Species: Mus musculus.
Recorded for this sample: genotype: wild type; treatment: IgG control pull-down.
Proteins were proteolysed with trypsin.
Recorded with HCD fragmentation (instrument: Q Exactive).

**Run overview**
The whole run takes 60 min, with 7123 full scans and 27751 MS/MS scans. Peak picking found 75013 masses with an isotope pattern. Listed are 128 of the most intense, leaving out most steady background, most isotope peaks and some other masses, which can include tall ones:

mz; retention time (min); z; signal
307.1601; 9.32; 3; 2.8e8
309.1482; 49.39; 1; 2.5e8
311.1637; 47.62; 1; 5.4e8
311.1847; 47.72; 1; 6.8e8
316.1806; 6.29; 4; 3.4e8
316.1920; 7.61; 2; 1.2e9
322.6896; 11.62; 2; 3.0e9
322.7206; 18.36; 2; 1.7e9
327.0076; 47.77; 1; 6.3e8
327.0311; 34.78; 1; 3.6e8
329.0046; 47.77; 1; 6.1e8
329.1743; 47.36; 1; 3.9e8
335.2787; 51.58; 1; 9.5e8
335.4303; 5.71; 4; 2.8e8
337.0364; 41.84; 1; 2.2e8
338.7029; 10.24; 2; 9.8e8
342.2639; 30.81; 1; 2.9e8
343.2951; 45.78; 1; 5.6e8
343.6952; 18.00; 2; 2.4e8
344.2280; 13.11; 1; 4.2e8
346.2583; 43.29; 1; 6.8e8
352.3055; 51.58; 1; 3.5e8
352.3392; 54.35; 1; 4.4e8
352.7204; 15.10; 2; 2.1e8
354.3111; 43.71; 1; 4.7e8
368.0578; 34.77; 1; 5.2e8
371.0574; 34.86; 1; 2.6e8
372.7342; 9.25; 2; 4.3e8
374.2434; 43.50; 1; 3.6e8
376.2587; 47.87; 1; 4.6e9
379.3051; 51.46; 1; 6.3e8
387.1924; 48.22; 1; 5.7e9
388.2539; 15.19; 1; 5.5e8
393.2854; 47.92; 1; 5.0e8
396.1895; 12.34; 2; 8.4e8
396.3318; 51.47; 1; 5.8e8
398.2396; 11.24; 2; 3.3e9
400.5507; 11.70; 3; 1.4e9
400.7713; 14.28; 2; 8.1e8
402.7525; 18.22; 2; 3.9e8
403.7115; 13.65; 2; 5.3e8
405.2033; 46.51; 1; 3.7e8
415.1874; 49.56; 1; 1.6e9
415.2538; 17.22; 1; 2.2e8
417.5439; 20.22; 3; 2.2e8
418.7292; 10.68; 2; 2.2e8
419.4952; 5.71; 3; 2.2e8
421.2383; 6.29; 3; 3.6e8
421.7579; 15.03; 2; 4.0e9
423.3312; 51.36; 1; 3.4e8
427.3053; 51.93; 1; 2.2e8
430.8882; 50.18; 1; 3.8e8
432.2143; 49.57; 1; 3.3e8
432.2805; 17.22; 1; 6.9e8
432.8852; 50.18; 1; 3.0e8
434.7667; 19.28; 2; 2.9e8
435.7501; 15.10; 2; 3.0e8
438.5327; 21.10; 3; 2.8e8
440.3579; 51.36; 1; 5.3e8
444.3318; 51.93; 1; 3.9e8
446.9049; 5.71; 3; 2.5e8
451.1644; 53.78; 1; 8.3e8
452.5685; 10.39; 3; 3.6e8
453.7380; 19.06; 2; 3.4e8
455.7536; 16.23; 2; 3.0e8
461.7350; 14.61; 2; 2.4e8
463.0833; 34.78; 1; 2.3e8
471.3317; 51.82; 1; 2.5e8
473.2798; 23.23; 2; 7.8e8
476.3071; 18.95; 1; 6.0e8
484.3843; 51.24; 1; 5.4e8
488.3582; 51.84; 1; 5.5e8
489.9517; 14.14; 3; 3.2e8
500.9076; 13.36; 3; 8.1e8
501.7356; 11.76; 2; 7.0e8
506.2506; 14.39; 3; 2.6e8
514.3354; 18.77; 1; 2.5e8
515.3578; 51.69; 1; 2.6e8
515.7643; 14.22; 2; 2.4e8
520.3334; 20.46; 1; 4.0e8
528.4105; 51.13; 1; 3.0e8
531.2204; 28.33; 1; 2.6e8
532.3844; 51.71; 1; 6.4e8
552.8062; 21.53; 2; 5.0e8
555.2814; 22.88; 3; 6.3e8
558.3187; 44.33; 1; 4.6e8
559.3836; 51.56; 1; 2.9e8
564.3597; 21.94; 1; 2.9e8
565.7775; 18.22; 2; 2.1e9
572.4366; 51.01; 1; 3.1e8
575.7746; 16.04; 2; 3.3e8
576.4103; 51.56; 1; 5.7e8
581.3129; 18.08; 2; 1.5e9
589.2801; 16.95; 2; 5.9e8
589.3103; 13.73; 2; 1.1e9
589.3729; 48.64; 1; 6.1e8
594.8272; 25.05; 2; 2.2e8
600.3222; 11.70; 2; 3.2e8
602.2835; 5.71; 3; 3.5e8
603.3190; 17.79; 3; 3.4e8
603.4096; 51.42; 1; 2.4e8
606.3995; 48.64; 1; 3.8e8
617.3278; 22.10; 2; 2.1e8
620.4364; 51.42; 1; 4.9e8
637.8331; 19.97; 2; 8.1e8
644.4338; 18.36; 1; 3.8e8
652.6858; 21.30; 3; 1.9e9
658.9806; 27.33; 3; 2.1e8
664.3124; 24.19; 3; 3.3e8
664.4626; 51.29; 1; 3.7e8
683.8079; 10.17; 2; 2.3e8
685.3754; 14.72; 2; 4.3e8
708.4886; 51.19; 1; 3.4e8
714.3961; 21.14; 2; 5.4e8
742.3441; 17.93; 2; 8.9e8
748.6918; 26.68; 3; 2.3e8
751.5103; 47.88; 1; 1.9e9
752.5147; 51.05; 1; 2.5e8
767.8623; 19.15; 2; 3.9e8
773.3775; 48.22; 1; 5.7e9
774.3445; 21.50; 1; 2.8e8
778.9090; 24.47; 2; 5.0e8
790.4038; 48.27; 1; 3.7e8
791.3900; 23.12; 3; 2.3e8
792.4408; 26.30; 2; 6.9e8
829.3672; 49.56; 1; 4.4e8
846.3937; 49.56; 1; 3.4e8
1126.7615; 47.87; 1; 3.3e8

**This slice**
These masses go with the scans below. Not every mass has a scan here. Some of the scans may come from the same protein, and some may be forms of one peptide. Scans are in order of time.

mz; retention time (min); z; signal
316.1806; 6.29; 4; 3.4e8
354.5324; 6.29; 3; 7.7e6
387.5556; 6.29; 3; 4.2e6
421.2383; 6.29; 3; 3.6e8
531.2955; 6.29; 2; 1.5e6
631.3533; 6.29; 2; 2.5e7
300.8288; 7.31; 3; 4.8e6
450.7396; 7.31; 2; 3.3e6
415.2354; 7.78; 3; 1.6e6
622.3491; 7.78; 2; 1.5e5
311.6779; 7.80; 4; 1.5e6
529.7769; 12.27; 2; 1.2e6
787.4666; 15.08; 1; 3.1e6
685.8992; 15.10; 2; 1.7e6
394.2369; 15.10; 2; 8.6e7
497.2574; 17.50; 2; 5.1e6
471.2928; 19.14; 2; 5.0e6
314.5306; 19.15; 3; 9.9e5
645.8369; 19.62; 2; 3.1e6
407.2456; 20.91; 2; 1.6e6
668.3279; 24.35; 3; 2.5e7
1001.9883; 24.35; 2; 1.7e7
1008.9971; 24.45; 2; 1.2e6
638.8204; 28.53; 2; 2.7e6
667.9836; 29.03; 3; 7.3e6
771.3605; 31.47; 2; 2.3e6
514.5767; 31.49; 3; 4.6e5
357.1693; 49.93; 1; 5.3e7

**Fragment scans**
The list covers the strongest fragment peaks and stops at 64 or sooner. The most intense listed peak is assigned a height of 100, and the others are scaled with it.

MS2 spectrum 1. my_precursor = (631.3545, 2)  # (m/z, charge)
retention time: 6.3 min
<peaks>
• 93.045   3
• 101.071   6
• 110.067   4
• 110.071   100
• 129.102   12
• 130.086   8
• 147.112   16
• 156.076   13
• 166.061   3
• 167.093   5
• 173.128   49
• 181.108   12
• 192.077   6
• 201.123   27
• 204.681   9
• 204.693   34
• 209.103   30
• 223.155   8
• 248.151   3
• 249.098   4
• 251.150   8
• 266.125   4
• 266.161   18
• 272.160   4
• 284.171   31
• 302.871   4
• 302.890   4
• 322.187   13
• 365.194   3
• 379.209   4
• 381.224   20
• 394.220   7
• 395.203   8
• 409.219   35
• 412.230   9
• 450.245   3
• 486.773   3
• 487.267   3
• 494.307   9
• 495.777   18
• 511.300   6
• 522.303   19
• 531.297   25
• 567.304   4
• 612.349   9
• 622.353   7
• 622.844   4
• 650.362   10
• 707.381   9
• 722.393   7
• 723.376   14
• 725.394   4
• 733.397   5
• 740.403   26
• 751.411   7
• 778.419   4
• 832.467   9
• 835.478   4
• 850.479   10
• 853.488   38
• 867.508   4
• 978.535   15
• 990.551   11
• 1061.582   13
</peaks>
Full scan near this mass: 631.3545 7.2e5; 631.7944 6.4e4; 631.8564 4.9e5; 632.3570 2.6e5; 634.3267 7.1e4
Top hit: TVAHIQTVQHK
Posterior probability: 99%
Marked peaks: 101.071 (imm(Q)); 110.071 (imm(H)); 129.102 (y1-H2O); 130.086 (y1-NH3); 147.112 (y1); 173.128 (a2); 181.108 (internal AH-CO); 201.123 (b2); 209.103 (internal AH); 223.155 (internal HI-CO); 251.150 (internal HI); 266.125 (internal QH); 266.161 (y2-H2O); 272.160 (b3); 284.171 (y2); 322.187 (internal AHI); 365.194 (internal VQH); 379.209 (internal HIQ); 381.224 (a4); 394.220 (y3-H2O); 395.203 (y3-NH3); 409.219 (b4); 412.230 (y3); 450.245 (internal AHIQ); 486.773 (y8-H2O^2); 487.267 (y8-NH3^2); 494.307 (a5); 495.777 (y8^2); 511.300 (y4); 522.303 (b5); 531.297 (y9^2); 612.349 (y5); 622.353 (parent-H2O^2); 622.844 (parent-NH3^2); 650.362 (b6); 722.393 (y6-H2O); 723.376 (y6-NH3); 733.397 (b7-H2O); 740.403 (y6); 751.411 (b7); 832.467 (b8-H2O); 835.478 (y7-H2O); 850.479 (b8); 853.488 (y7); 978.535 (b9); 990.551 (y8); 1061.582 (y9)

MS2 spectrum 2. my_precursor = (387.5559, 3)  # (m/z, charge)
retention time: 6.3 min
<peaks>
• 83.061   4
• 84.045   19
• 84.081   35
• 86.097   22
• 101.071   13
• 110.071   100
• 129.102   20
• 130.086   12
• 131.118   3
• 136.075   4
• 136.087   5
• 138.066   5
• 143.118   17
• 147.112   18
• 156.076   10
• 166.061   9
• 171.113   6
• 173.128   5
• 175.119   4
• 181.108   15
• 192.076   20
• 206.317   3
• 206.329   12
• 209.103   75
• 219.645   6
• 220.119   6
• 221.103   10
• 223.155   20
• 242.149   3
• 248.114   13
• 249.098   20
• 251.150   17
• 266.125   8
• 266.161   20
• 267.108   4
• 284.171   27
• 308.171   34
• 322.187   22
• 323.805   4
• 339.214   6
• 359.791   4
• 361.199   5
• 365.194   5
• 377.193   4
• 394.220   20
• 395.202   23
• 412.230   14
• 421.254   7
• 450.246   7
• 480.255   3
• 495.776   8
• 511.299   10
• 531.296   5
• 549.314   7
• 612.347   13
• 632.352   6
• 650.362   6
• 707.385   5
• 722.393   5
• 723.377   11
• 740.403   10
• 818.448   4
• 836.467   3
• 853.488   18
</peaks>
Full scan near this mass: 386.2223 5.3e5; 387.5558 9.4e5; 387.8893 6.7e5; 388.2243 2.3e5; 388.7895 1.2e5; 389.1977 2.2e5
Compared with scan 1, the neutral mass is about 101.05 Da lighter. The two peak together, so the shorter may have broken off the longer in the ion source. Recurring here: scan 1's y2, y3, y4, y5, y6, y7, y8^2 and y9^2. Moved by the same mass: scan 1's b3 to 171.113 (b2 here), b4 to 308.171 (b3 here), b5 to 421.254 (b4 here), b6 to 549.314 (b5 here), b7 to 650.362 (b6 here).
Top hit: VAHIQTVQHK
Posterior probability: 99%
Marked peaks: 84.045 (imm(Q-NH3)); 84.081 (imm(K-NH3)); 86.097 (imm(L/I)); 101.071 (imm(Q)); 110.071 (imm(H)); 129.102 (y1-H2O); 130.086 (y1-NH3); 143.118 (a2); 147.112 (y1); 171.113 (b2); 181.108 (internal AH-CO); 209.103 (internal AH); 223.155 (internal HI-CO); 242.149 (internal IQ); 251.150 (internal HI); 266.125 (internal QH); 266.161 (y2-H2O); 284.171 (y2); 308.171 (b3); 322.187 (internal AHI); 365.194 (internal VQH); 394.220 (y3-H2O); 395.202 (y3-NH3); 412.230 (y3); 421.254 (b4); 450.246 (internal AHIQ); 480.255 (internal HIQT); 495.776 (y8^2); 511.299 (y4); 531.296 (y9^2); 549.314 (b5); 612.347 (y5); 632.352 (b6-H2O); 650.362 (b6); 722.393 (y6-H2O); 723.377 (y6-NH3); 740.403 (y6); 836.467 (y7-NH3); 853.488 (y7)

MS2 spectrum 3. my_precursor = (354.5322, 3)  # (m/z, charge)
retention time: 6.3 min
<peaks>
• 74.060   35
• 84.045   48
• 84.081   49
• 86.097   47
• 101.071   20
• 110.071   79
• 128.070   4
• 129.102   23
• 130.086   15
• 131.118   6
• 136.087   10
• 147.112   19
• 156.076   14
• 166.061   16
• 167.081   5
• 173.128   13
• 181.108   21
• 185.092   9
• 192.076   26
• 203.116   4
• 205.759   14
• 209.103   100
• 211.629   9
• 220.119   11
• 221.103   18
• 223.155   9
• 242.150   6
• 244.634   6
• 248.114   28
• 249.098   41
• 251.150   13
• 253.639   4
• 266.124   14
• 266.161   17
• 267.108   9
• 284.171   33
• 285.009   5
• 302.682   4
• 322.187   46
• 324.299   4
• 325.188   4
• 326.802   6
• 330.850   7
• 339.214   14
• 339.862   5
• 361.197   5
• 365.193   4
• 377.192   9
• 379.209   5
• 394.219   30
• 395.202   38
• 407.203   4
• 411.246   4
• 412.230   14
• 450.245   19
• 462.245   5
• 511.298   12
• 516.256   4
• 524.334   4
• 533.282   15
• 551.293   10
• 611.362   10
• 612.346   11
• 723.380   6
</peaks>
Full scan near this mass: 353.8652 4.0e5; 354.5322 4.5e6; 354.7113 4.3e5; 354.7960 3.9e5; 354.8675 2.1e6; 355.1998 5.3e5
Relative to scan 2, this peptide measures about 99.07 Da lighter. The two peak together, so the shorter may have broken off the longer in the ion source. Recurring here: scan 2's y1, y2, y3, y4 and y5. Moved by the same mass: that scan's b3 to 209.103 (b2 here), b4 to 322.187 (b3 here), b5 to 450.245 (b4 here), b6 to 551.293 (b5 here).
Top hit: AHIQTVQHK
Posterior probability: 99%
Marked peaks: 74.060 (y1^2); 84.045 (imm(Q-NH3)); 84.081 (imm(K-NH3)); 86.097 (imm(L/I)); 101.071 (imm(Q)); 110.071 (imm(H)); 129.102 (y1-H2O); 130.086 (y1-NH3); 147.112 (y1); 181.108 (a2); 209.103 (b2); 223.155 (internal HI-CO); 242.150 (internal IQ); 251.150 (internal HI); 266.124 (internal QH); 266.161 (y2-H2O); 284.171 (y2); 322.187 (b3); 365.193 (internal VQH); 379.209 (internal HIQ); 394.219 (y3-H2O); 395.202 (y3-NH3); 412.230 (y3); 450.245 (b4); 511.298 (y4); 533.282 (b5-H2O); 551.293 (b5); 612.346 (y5); 723.380 (y6-NH3)

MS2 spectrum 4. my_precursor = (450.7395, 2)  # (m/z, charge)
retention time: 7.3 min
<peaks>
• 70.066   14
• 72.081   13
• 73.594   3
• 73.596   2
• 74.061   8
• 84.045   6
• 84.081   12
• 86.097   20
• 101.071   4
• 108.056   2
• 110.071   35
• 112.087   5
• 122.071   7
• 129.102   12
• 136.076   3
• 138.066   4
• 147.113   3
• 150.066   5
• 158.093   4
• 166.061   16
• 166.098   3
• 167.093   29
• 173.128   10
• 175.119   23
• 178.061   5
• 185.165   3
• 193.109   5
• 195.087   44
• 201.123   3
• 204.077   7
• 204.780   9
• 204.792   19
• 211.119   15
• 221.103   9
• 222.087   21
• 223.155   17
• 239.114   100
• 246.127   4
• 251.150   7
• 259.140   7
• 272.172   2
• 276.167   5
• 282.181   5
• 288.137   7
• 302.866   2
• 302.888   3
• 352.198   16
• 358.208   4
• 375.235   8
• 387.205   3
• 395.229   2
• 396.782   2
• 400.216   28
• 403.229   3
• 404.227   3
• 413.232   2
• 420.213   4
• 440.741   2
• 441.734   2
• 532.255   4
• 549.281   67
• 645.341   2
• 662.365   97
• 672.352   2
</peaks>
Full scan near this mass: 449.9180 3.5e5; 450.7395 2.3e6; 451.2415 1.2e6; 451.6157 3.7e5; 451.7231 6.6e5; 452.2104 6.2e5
Top hit: THIC[Propionamide]VTR
Posterior probability: 90%
Marked peaks: 72.081 (imm(V)); 74.061 (a1); 86.097 (imm(L/I)); 110.071 (imm(H)); 112.087 (imm(R-NH3)); 158.093 (y1-NH3); 173.128 (internal VT-CO); 175.119 (y1); 201.123 (internal VT); 211.119 (a2); 221.103 (b2-H2O); 223.155 (internal HI-CO); 239.114 (b2); 251.150 (internal HI); 259.140 (y2-NH3); 276.167 (y2); 288.137 (internal IC[Propionamide]); 352.198 (b3); 358.208 (y3-NH3); 375.235 (y3); 387.205 (internal IC[Propionamide]V); 400.216 (y6^2); 441.734 (parent-H2O^2); 532.255 (y4-NH3); 549.281 (y4); 645.341 (y5-NH3); 662.365 (y5)

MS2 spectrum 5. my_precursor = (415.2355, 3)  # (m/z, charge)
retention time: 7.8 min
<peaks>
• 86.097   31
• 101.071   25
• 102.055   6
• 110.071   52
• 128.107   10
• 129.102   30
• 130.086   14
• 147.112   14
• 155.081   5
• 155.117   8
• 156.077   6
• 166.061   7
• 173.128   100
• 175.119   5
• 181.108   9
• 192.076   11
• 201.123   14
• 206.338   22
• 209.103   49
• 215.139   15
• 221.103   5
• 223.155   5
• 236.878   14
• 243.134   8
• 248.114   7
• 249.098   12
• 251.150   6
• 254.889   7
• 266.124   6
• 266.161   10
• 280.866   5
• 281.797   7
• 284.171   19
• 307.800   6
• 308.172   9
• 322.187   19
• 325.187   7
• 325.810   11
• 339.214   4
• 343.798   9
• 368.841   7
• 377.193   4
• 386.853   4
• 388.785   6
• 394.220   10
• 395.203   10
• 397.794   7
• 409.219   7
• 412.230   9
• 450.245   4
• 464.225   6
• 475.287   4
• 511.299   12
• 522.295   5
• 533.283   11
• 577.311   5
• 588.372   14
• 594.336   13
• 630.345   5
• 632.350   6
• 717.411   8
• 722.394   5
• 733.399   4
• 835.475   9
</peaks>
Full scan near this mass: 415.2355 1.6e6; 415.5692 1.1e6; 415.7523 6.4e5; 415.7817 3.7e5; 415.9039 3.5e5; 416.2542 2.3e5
Relative to scan 1, this peptide measures about 18.01 Da lighter. The peaks in common include scan 1's b2, b4, y1, y2, y3 and y4. Moved by the same mass: scan 1's b7 to 733.399, y5 to 594.336, y6 to 722.394, y7 to 835.475.
Top hit: TVAHIQT[Dehydrated]VQHK
Posterior probability: 90%
Marked peaks: 86.097 (imm(L/I)); 101.071 (imm(Q)); 110.071 (imm(H)); 129.102 (y1-H2O); 130.086 (y1-NH3); 147.112 (y1); 173.128 (a2); 181.108 (internal AH-CO); 201.123 (b2); 209.103 (internal AH); 223.155 (internal HI-CO); 251.150 (internal HI); 266.124 (internal QH); 266.161 (y2-H2O); 284.171 (y2); 308.172 (internal VAH); 322.187 (internal AHI); 325.187 (internal IQT[Dehydrated]); 394.220 (y3-H2O); 395.203 (y3-NH3); 409.219 (b4); 412.230 (y3); 450.245 (internal AHIQ); 511.299 (y4); 577.311 (y5-NH3); 594.336 (y5); 632.350 (b6-H2O); 722.394 (y6); 733.399 (b7); 835.475 (y7)

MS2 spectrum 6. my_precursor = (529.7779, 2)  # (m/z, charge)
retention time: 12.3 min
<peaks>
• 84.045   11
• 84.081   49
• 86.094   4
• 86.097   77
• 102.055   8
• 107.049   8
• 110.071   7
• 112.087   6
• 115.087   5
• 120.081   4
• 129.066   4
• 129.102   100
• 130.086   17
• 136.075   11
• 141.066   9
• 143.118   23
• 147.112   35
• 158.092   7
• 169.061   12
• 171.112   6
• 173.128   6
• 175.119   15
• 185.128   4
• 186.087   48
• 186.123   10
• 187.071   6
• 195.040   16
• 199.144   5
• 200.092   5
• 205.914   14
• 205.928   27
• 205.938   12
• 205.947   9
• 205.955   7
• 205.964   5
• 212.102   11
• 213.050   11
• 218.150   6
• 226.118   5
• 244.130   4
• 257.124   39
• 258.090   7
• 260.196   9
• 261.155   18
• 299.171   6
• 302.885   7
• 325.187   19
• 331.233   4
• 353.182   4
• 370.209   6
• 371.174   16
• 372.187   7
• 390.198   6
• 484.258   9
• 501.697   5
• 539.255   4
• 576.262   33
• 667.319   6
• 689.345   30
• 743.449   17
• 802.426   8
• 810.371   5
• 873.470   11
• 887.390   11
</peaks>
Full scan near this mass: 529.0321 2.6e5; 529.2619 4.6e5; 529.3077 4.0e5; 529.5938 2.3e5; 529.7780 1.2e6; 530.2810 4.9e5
Top hit: ANALLGEENK
Posterior probability: 99%
Marked peaks: 84.045 (imm(E-H2O)); 84.081 (imm(K-NH3)); 86.097 (imm(L/I)); 102.055 (imm(E)); 129.102 (y1-H2O); 130.086 (y1-NH3); 147.112 (y1); 158.092 (a2); 169.061 (b2-NH3); 186.087 (b2); 244.130 (y2-NH3); 257.124 (b3); 261.155 (y2); 299.171 (internal NAL); 353.182 (b4-NH3); 370.209 (b4); 372.187 (y3-H2O); 390.198 (y3); 576.262 (y5); 689.345 (y6); 802.426 (y7); 873.470 (y8)

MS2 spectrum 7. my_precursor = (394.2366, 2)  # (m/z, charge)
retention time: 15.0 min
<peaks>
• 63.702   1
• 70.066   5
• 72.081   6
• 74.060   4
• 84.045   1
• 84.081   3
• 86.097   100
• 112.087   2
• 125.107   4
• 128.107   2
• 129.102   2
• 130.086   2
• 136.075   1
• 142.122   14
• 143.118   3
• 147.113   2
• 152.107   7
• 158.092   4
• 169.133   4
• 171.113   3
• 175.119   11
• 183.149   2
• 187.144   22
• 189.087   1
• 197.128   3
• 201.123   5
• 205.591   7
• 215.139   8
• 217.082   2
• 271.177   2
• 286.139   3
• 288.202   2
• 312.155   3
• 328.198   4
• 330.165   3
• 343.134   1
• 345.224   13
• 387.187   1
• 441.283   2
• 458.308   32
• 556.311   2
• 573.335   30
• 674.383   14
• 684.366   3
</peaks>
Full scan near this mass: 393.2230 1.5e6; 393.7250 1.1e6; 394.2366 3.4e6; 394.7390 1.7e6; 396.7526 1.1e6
Top hit: LTDIGIR
Posterior probability: 99%
Marked peaks: 74.060 (imm(T)); 86.097 (imm(L/I)); 112.087 (imm(R-NH3)); 143.118 (internal IG-CO); 158.092 (y1-NH3); 171.113 (internal IG); 175.119 (y1); 187.144 (a2); 189.087 (internal TD-CO); 197.128 (b2-H2O); 215.139 (b2); 217.082 (internal TD); 271.177 (y2-NH3); 286.139 (internal DIG); 288.202 (y2); 312.155 (b3-H2O); 328.198 (y3-NH3); 330.165 (b3); 345.224 (y3); 387.187 (internal TDIG); 441.283 (y4-NH3); 458.308 (y4); 556.311 (y5-NH3); 573.335 (y5); 674.383 (y6)

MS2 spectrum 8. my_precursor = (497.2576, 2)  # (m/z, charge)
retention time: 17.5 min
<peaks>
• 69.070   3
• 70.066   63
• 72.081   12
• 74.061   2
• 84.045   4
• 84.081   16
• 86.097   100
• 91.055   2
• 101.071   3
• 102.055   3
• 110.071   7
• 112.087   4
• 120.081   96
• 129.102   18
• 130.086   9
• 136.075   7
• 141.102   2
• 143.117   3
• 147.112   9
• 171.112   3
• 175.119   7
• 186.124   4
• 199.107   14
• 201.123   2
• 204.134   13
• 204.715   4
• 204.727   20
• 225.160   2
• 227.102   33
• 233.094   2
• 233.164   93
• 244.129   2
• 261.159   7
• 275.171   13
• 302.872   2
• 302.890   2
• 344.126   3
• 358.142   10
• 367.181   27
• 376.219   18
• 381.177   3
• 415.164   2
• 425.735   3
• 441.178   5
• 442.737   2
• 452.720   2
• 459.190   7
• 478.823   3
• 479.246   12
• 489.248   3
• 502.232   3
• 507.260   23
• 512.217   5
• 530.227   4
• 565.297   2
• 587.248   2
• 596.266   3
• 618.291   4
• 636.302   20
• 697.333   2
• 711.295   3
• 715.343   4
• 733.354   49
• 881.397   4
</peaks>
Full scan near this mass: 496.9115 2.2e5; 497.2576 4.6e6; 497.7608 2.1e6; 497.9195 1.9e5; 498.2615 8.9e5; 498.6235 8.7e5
Top hit: FIPQ[Deamidated]MTAGK
Posterior probability: 99%
Marked peaks: 70.066 (imm(P)); 74.061 (imm(T)); 84.081 (imm(K-NH3)); 86.097 (imm(L/I)); 120.081 (imm(F)); 129.102 (y1-H2O); 130.086 (y1-NH3); 147.112 (y1); 186.124 (y2-H2O); 199.107 (internal PQ[Deamidated]-CO); 204.134 (y2); 227.102 (internal PQ[Deamidated]); 233.094 (internal MT); 233.164 (a2); 261.159 (b2); 275.171 (y3); 358.142 (internal PQ[Deamidated]M); 367.181 (y7^2); 376.219 (y4); 459.190 (internal PQ[Deamidated]MT); 489.248 (y5-H2O); 507.260 (y5); 530.227 (internal PQ[Deamidated]MTA); 587.248 (internal PQ[Deamidated]MTAG); 618.291 (b5); 636.302 (y6); 715.343 (y7-H2O); 733.354 (y7)

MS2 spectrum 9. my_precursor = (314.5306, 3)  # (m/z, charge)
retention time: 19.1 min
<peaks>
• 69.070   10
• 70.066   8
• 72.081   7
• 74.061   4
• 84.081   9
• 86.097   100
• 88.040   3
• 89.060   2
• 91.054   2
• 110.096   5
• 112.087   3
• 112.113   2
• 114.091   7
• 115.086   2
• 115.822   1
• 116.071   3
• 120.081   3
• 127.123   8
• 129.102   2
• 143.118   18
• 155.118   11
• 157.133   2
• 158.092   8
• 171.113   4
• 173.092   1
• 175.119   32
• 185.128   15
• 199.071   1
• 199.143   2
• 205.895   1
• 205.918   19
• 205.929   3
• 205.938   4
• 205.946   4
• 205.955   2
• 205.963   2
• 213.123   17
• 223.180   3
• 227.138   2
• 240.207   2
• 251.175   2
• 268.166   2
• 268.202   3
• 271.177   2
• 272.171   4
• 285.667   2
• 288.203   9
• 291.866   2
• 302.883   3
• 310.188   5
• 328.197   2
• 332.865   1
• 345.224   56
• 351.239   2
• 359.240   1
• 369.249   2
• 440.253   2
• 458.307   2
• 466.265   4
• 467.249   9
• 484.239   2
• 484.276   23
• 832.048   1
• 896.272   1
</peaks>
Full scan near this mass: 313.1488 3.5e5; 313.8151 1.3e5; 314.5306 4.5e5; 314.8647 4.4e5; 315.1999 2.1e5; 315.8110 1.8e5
Against scan 7, the neutral mass is about 154.11 Da heavier. Recurring here: scan 7's y1, y2, y3 and y4. Shifted by that mass: that scan's b2 to 369.249 (b3 here), b3 to 484.276 (b4 here).
Top hit: [Delta:H(2)C(2)]-KLTDIGIR
Posterior probability: 90%
Marked peaks: 74.061 (imm(T)); 84.081 (imm(K-NH3)); 86.097 (imm(L/I)); 88.040 (imm(D)); 112.087 (imm(R-NH3)); 127.123 (a1); 143.118 (internal IG-CO); 155.118 (b1); 158.092 (y1-NH3); 171.113 (internal IG); 175.119 (y1); 185.128 (b3^2); 240.207 (a2); 251.175 (b2-NH3); 268.202 (b2); 271.177 (y2-NH3); 288.203 (y2); 328.197 (y3-NH3); 345.224 (y3); 351.239 (b3-H2O); 369.249 (b3); 458.307 (y4); 466.265 (b4-H2O); 467.249 (b4-NH3); 484.276 (b4)

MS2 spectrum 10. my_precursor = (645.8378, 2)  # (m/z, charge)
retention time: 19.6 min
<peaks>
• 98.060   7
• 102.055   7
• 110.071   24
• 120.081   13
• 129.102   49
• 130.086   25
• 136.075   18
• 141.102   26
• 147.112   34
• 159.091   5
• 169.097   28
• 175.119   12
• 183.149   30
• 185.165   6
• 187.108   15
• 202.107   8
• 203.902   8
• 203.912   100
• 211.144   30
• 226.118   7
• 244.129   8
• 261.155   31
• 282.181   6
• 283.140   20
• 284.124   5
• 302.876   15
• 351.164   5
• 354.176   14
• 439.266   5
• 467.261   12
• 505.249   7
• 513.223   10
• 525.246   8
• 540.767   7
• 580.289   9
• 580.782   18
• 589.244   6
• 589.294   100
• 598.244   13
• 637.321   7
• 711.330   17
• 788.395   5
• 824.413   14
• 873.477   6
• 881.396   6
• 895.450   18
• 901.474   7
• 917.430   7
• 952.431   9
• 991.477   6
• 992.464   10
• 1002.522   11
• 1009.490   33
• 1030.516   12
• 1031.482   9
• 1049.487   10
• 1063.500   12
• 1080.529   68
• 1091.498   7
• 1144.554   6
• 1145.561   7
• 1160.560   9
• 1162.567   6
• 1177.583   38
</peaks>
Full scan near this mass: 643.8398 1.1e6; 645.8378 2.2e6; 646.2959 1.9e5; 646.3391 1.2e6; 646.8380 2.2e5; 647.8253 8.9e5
Top hit: LPANALLGEENK + a sodium ion in place of a proton (+21.982 Da) (site open)
Posterior probability: 90%
Marked peaks: 102.055 (imm(E)); 129.102 (y1-H2O); 130.086 (y1-NH3); 141.102 (internal PA-CO); 147.112 (y1); 169.097 (internal PA); 183.149 (a2); 211.144 (b2); 244.129 (y2-NH3); 261.155 (y2); 282.181 (b3); 283.140 (internal PAN); 354.176 (internal PANA); 439.266 (a5); 467.261 (b5); 505.249 (y9^2); 540.767 (y10^2); 580.289 (y11-H2O^2); 580.782 (y11-NH3^2); 589.294 (y11^2); 598.244 (y5); 637.321 (parent-NH3^2); 711.330 (y6); 824.413 (y7); 895.450 (y8); 991.477 (y9-H2O); 992.464 (y9-NH3); 1002.522 (a10); 1009.490 (y9); 1030.516 (b10); 1063.500 (y10-NH3); 1080.529 (y10); 1144.554 (b11); 1145.561 (b11 13C); 1160.560 (y11-NH3); 1177.583 (y11)

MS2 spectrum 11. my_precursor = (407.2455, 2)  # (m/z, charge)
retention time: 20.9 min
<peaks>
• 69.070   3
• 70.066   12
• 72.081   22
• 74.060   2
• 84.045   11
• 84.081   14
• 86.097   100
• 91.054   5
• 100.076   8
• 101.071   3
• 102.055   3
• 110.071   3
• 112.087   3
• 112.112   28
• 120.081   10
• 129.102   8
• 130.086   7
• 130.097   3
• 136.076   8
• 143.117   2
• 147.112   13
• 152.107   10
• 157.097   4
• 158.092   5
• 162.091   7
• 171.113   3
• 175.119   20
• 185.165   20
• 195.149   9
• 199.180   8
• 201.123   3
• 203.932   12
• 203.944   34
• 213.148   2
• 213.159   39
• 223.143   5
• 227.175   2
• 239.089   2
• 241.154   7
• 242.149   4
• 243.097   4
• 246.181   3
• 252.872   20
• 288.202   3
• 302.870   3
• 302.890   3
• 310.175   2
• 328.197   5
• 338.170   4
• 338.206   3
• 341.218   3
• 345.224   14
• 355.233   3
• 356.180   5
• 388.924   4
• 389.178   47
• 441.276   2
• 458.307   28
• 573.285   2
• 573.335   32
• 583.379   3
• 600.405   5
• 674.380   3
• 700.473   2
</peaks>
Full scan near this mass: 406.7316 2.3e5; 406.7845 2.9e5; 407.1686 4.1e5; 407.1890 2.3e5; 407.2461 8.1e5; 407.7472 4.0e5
Relative to scan 7, this peptide measures about 26.02 Da heavier. The peaks in common include scan 7's y1, y2, y3, y4, y5 and y6. Moved by the same mass: that scan's b2 to 241.154, b3 to 356.180.
Top hit: [Delta:H(2)C(2)]-LTDIGIR
Posterior probability: 90%
Marked peaks: 74.060 (imm(T)); 86.097 (imm(L/I)); 112.087 (imm(R-NH3)); 112.112 (a1); 143.117 (internal IG-CO); 158.092 (y1-NH3); 171.113 (internal IG); 175.119 (y1); 213.159 (a2); 223.143 (b2-H2O); 241.154 (b2); 288.202 (y2); 328.197 (y3-NH3); 338.170 (b3-H2O); 345.224 (y3); 356.180 (b3); 441.276 (y4-NH3); 458.307 (y4); 573.335 (y5); 674.380 (y6)

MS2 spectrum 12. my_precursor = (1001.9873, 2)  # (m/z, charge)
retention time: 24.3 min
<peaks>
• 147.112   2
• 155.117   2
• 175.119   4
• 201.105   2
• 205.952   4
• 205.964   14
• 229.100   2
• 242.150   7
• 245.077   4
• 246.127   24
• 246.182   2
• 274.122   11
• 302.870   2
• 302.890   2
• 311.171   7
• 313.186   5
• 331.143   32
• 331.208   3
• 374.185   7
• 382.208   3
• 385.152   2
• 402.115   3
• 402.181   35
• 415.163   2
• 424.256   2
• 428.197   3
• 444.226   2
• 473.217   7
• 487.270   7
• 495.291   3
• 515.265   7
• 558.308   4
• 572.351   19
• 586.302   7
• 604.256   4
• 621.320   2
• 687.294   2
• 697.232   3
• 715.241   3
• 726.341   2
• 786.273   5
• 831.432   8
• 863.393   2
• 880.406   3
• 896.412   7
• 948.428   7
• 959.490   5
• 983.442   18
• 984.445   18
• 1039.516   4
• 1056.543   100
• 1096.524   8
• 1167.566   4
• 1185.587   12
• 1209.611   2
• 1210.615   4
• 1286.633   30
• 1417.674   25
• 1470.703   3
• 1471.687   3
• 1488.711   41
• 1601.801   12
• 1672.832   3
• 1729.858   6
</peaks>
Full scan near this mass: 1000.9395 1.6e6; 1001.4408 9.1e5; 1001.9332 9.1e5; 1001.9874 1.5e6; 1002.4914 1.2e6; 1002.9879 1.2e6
Top hit: C[Carbamidomethyl]IGAIAMTEPGAGSDLQGVR
Posterior probability: 99%
Marked peaks: 175.119 (y1); 242.150 (internal LQ); 246.127 (a2); 274.122 (b2); 313.186 (internal GAIA); 331.143 (b3); 331.208 (y3); 374.185 (a4); 402.181 (b4); 487.270 (a5); 515.265 (b5); 558.308 (a6); 572.351 (y5); 586.302 (b6); 831.432 (y8); 959.490 (y10); 1039.516 (y11-NH3); 1056.543 (y11); 1167.566 (y12-H2O); 1185.587 (y12); 1286.633 (y13); 1417.674 (y14); 1470.703 (y15-H2O); 1471.687 (y15-NH3); 1488.711 (y15); 1601.801 (y16); 1672.832 (y17); 1729.858 (y18)

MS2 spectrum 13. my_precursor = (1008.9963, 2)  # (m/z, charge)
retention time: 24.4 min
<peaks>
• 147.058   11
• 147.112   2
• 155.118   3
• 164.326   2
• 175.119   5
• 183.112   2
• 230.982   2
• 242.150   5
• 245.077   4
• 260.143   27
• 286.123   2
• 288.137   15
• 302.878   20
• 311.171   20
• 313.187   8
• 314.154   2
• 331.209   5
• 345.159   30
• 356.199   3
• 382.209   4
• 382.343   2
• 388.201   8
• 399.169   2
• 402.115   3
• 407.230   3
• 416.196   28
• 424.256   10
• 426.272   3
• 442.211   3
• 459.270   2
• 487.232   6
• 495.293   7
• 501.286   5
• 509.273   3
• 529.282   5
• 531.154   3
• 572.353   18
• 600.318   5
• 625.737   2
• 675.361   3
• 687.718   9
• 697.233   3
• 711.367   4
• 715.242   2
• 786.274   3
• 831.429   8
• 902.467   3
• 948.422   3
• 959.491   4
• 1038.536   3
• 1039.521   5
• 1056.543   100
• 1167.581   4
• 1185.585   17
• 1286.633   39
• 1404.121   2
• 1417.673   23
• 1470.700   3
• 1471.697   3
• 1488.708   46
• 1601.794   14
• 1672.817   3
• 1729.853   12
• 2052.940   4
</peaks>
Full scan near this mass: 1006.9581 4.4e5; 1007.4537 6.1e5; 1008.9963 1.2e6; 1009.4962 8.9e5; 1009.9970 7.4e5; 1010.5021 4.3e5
Relative to scan 12, this peptide measures about 14.02 Da heavier. Recurring here: scan 12's y11, y12, y13, y14, y15, y16, y17 and y18. Moved by the same mass: scan 12's b2 to 288.137, b3 to 345.159, b4 to 416.196, b5 to 529.282, b6 to 600.318.
Top hit: C[Propionamide]IGAIAMTEPGAGSDLQGVR
Posterior probability: 70%
Marked peaks: 147.058 (a1); 175.119 (y1); 242.150 (internal LQ); 260.143 (a2); 288.137 (b2); 313.187 (internal GAIA); 331.209 (y3); 345.159 (b3); 388.201 (a4); 416.196 (b4); 459.270 (y4); 501.286 (a5); 529.282 (b5); 572.353 (y5); 600.318 (b6); 831.429 (y8); 902.467 (y9); 959.491 (y10); 1038.536 (y11-H2O); 1039.521 (y11-NH3); 1056.543 (y11); 1167.581 (y12-H2O); 1185.585 (y12); 1286.633 (y13); 1417.673 (y14); 1470.700 (y15-H2O); 1471.697 (y15-NH3); 1488.708 (y15); 1601.794 (y16); 1672.817 (y17); 1729.853 (y18)

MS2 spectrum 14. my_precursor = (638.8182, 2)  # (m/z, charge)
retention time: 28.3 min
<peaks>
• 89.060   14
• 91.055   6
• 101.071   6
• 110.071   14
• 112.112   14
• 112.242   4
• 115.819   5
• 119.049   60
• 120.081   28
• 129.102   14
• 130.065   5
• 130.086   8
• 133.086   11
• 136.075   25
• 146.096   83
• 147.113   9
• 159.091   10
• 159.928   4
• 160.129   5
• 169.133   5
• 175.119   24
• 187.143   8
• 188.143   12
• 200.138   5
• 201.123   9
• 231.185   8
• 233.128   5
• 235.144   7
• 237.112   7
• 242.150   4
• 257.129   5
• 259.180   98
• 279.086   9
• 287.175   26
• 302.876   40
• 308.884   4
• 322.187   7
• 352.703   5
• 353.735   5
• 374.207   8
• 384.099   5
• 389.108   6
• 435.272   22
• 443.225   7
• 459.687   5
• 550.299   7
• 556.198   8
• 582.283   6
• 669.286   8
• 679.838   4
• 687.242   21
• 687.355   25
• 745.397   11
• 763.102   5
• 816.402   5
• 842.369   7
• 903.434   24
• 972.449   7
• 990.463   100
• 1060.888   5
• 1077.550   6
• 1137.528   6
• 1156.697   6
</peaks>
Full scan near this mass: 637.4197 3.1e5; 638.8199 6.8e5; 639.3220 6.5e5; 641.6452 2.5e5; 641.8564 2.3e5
Top hit: [Delta:H(2)C(2)]-IFSSEHDIFR
Posterior probability: 80%
Marked peaks: 110.071 (imm(H)); 112.112 (a1); 120.081 (imm(F)); 175.119 (y1); 259.180 (a2); 287.175 (b2); 322.187 (y2); 374.207 (b3); 435.272 (y3); 443.225 (b4-H2O); 550.299 (y4); 687.355 (y5); 816.402 (y6); 842.369 (b7); 903.434 (y7); 972.449 (y8-H2O); 990.463 (y8); 1137.528 (y9)

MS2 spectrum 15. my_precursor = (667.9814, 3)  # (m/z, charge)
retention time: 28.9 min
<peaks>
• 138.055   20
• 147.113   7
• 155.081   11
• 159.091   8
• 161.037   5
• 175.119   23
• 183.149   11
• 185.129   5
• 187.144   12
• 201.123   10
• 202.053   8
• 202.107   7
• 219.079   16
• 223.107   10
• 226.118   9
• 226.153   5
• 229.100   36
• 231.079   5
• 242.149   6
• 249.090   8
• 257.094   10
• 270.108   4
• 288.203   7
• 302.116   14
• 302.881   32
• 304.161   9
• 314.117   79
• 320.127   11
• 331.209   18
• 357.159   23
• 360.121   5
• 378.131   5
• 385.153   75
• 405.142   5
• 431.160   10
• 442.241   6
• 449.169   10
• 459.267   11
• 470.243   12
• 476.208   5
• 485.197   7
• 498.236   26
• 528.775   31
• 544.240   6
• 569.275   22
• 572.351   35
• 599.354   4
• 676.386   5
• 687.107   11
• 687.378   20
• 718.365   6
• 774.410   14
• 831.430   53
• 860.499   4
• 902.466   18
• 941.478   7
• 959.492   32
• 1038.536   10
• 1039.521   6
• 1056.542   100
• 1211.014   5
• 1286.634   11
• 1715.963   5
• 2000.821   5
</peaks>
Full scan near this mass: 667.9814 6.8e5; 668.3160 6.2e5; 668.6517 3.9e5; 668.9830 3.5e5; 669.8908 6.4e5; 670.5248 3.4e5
Compared with scan 12, the neutral mass is about 1.04 Da lighter. Shared peaks include that scan's y1, y3, y5, y8, y10, y11 and y13.
Top hit: C[Pyro-carbamidomethyl]IGAIAM[Oxidation]TEPGAGSDLQGVR
Posterior probability: 75%
Marked peaks: 155.081 (internal PG); 175.119 (y1); 185.129 (internal AI); 219.079 (internal AM[Oxidation]); 226.118 (internal PGA); 229.100 (a2); 231.079 (internal M[Oxidation]T-H2O); 242.149 (internal LQ); 249.090 (internal M[Oxidation]T); 257.094 (b2); 302.116 (internal AM[Oxidation]T-H2O); 314.117 (b3); 320.127 (internal AM[Oxidation]T); 331.209 (y3); 357.159 (a4); 360.121 (internal M[Oxidation]TE-H2O); 378.131 (internal M[Oxidation]TE); 385.153 (b4); 442.241 (y4-NH3); 449.169 (internal AM[Oxidation]TE); 459.267 (y4); 470.243 (a5); 485.197 (internal PGAGSD); 498.236 (b5); 528.775 (y11^2); 569.275 (b6); 572.351 (y5); 687.378 (y6); 774.410 (y7); 831.430 (y8); 902.466 (y9); 941.478 (y10-H2O); 959.492 (y10); 1038.536 (y11-H2O); 1039.521 (y11-NH3); 1056.542 (y11); 1286.634 (y13)

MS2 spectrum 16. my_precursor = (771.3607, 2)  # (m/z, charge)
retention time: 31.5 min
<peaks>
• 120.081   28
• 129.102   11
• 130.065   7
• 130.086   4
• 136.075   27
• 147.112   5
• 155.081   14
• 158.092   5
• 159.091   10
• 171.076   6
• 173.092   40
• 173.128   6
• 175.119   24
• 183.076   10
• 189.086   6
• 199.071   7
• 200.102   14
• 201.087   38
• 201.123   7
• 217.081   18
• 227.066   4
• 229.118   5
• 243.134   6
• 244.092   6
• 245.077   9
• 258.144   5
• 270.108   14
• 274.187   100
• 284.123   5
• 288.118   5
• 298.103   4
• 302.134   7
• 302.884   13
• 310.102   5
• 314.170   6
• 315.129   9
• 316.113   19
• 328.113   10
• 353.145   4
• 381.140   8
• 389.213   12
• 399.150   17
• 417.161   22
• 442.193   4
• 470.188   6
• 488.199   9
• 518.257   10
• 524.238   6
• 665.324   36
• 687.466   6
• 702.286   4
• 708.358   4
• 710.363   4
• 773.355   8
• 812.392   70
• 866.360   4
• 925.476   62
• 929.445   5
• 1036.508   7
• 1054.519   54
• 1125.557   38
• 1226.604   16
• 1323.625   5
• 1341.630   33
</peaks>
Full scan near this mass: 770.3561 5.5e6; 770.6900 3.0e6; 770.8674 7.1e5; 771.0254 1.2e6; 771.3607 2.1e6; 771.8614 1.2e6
Top hit: AQ[Deamidated]DTAELFFEDVR
Posterior probability: 98%
Marked peaks: 120.081 (imm(F)); 158.092 (y1-NH3); 173.092 (a2); 175.119 (y1); 183.076 (b2-H2O); 189.086 (internal DT-CO); 199.071 (internal DT-H2O); 201.087 (b2); 217.081 (internal DT); 243.134 (internal EL); 245.077 (internal Q[Deamidated]D); 274.187 (y2); 284.123 (internal TAE-H2O); 288.118 (a3); 298.103 (b3-H2O); 302.134 (internal TAE); 314.170 (internal AEL); 316.113 (b3); 389.213 (y3); 399.150 (b4-H2O); 417.161 (b4); 470.188 (b5-H2O); 488.199 (b5); 518.257 (y4); 665.324 (y5); 812.392 (y6); 925.476 (y7); 1036.508 (y8-H2O); 1054.519 (y8); 1125.557 (y9); 1226.604 (y10); 1323.625 (y11-H2O); 1341.630 (y11)

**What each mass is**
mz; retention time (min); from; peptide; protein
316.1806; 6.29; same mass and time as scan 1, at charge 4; TVAHIQTVQHK; Acadl
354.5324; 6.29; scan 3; AHIQTVQHK; Acadl
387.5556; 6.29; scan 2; VAHIQTVQHK; Acadl
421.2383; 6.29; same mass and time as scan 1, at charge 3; TVAHIQTVQHK; Acadl
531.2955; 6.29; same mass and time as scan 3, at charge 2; AHIQTVQHK; Acadl
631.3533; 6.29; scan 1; TVAHIQTVQHK; Acadl
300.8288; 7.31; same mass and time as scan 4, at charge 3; THIC[Propionamide]VTR; Acadl
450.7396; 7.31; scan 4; THIC[Propionamide]VTR; Acadl
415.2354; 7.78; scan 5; TVAHIQT[Dehydrated]VQHK; Acadl
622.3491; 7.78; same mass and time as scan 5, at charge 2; TVAHIQT[Dehydrated]VQHK; Acadl
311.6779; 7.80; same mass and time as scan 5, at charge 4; TVAHIQT[Dehydrated]VQHK; Acadl
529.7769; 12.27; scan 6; ANALLGEENK; Acadl
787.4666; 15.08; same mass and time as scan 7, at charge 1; LTDIGIR; a variant or close relative of Acadl
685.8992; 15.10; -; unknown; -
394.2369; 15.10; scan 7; LTDIGIR; a variant or close relative of Acadl
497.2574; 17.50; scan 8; FIPQ[Deamidated]MTAGK; Acadl
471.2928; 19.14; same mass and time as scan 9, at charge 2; [Delta:H(2)C(2)]-KLTDIGIR; a variant or close relative of Acadl
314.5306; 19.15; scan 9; [Delta:H(2)C(2)]-KLTDIGIR; a variant or close relative of Acadl
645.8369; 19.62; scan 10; LPANALLGEENK and a sodium ion in place of a proton (+21.982 Da), position not fixed by the fragments; Acadl
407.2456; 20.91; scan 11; [Delta:H(2)C(2)]-LTDIGIR; a variant or close relative of Acadl
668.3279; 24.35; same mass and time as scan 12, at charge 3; C[Carbamidomethyl]IGAIAMTEPGAGSDLQGVR; Acadl
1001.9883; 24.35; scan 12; C[Carbamidomethyl]IGAIAMTEPGAGSDLQGVR; Acadl
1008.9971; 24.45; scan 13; C[Propionamide]IGAIAMTEPGAGSDLQGVR (uncertain); Acadl, if the peptide is right
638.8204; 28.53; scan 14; [Delta:H(2)C(2)]-IFSSEHDIFR (uncertain); Acadl, if the peptide is right
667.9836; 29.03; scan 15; C[Pyro-carbamidomethyl]IGAIAM[Oxidation]TEPGAGSDLQGVR (uncertain); Acadl, if the peptide is right
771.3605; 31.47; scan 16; AQ[Deamidated]DTAELFFEDVR; Acadl
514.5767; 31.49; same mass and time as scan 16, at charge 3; AQ[Deamidated]DTAELFFEDVR; Acadl
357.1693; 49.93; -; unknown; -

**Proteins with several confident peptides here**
- Scans 1, 2, 3, 4, 5, 6, 7, 8, 9, 10, 11, 12 and 16: 11 peptides of Long-chain specific acyl-CoA dehydrogenase, mitochondrial (Acadl, P51174) or of its close relatives. Scans 13, 14 and 15 may belong here too.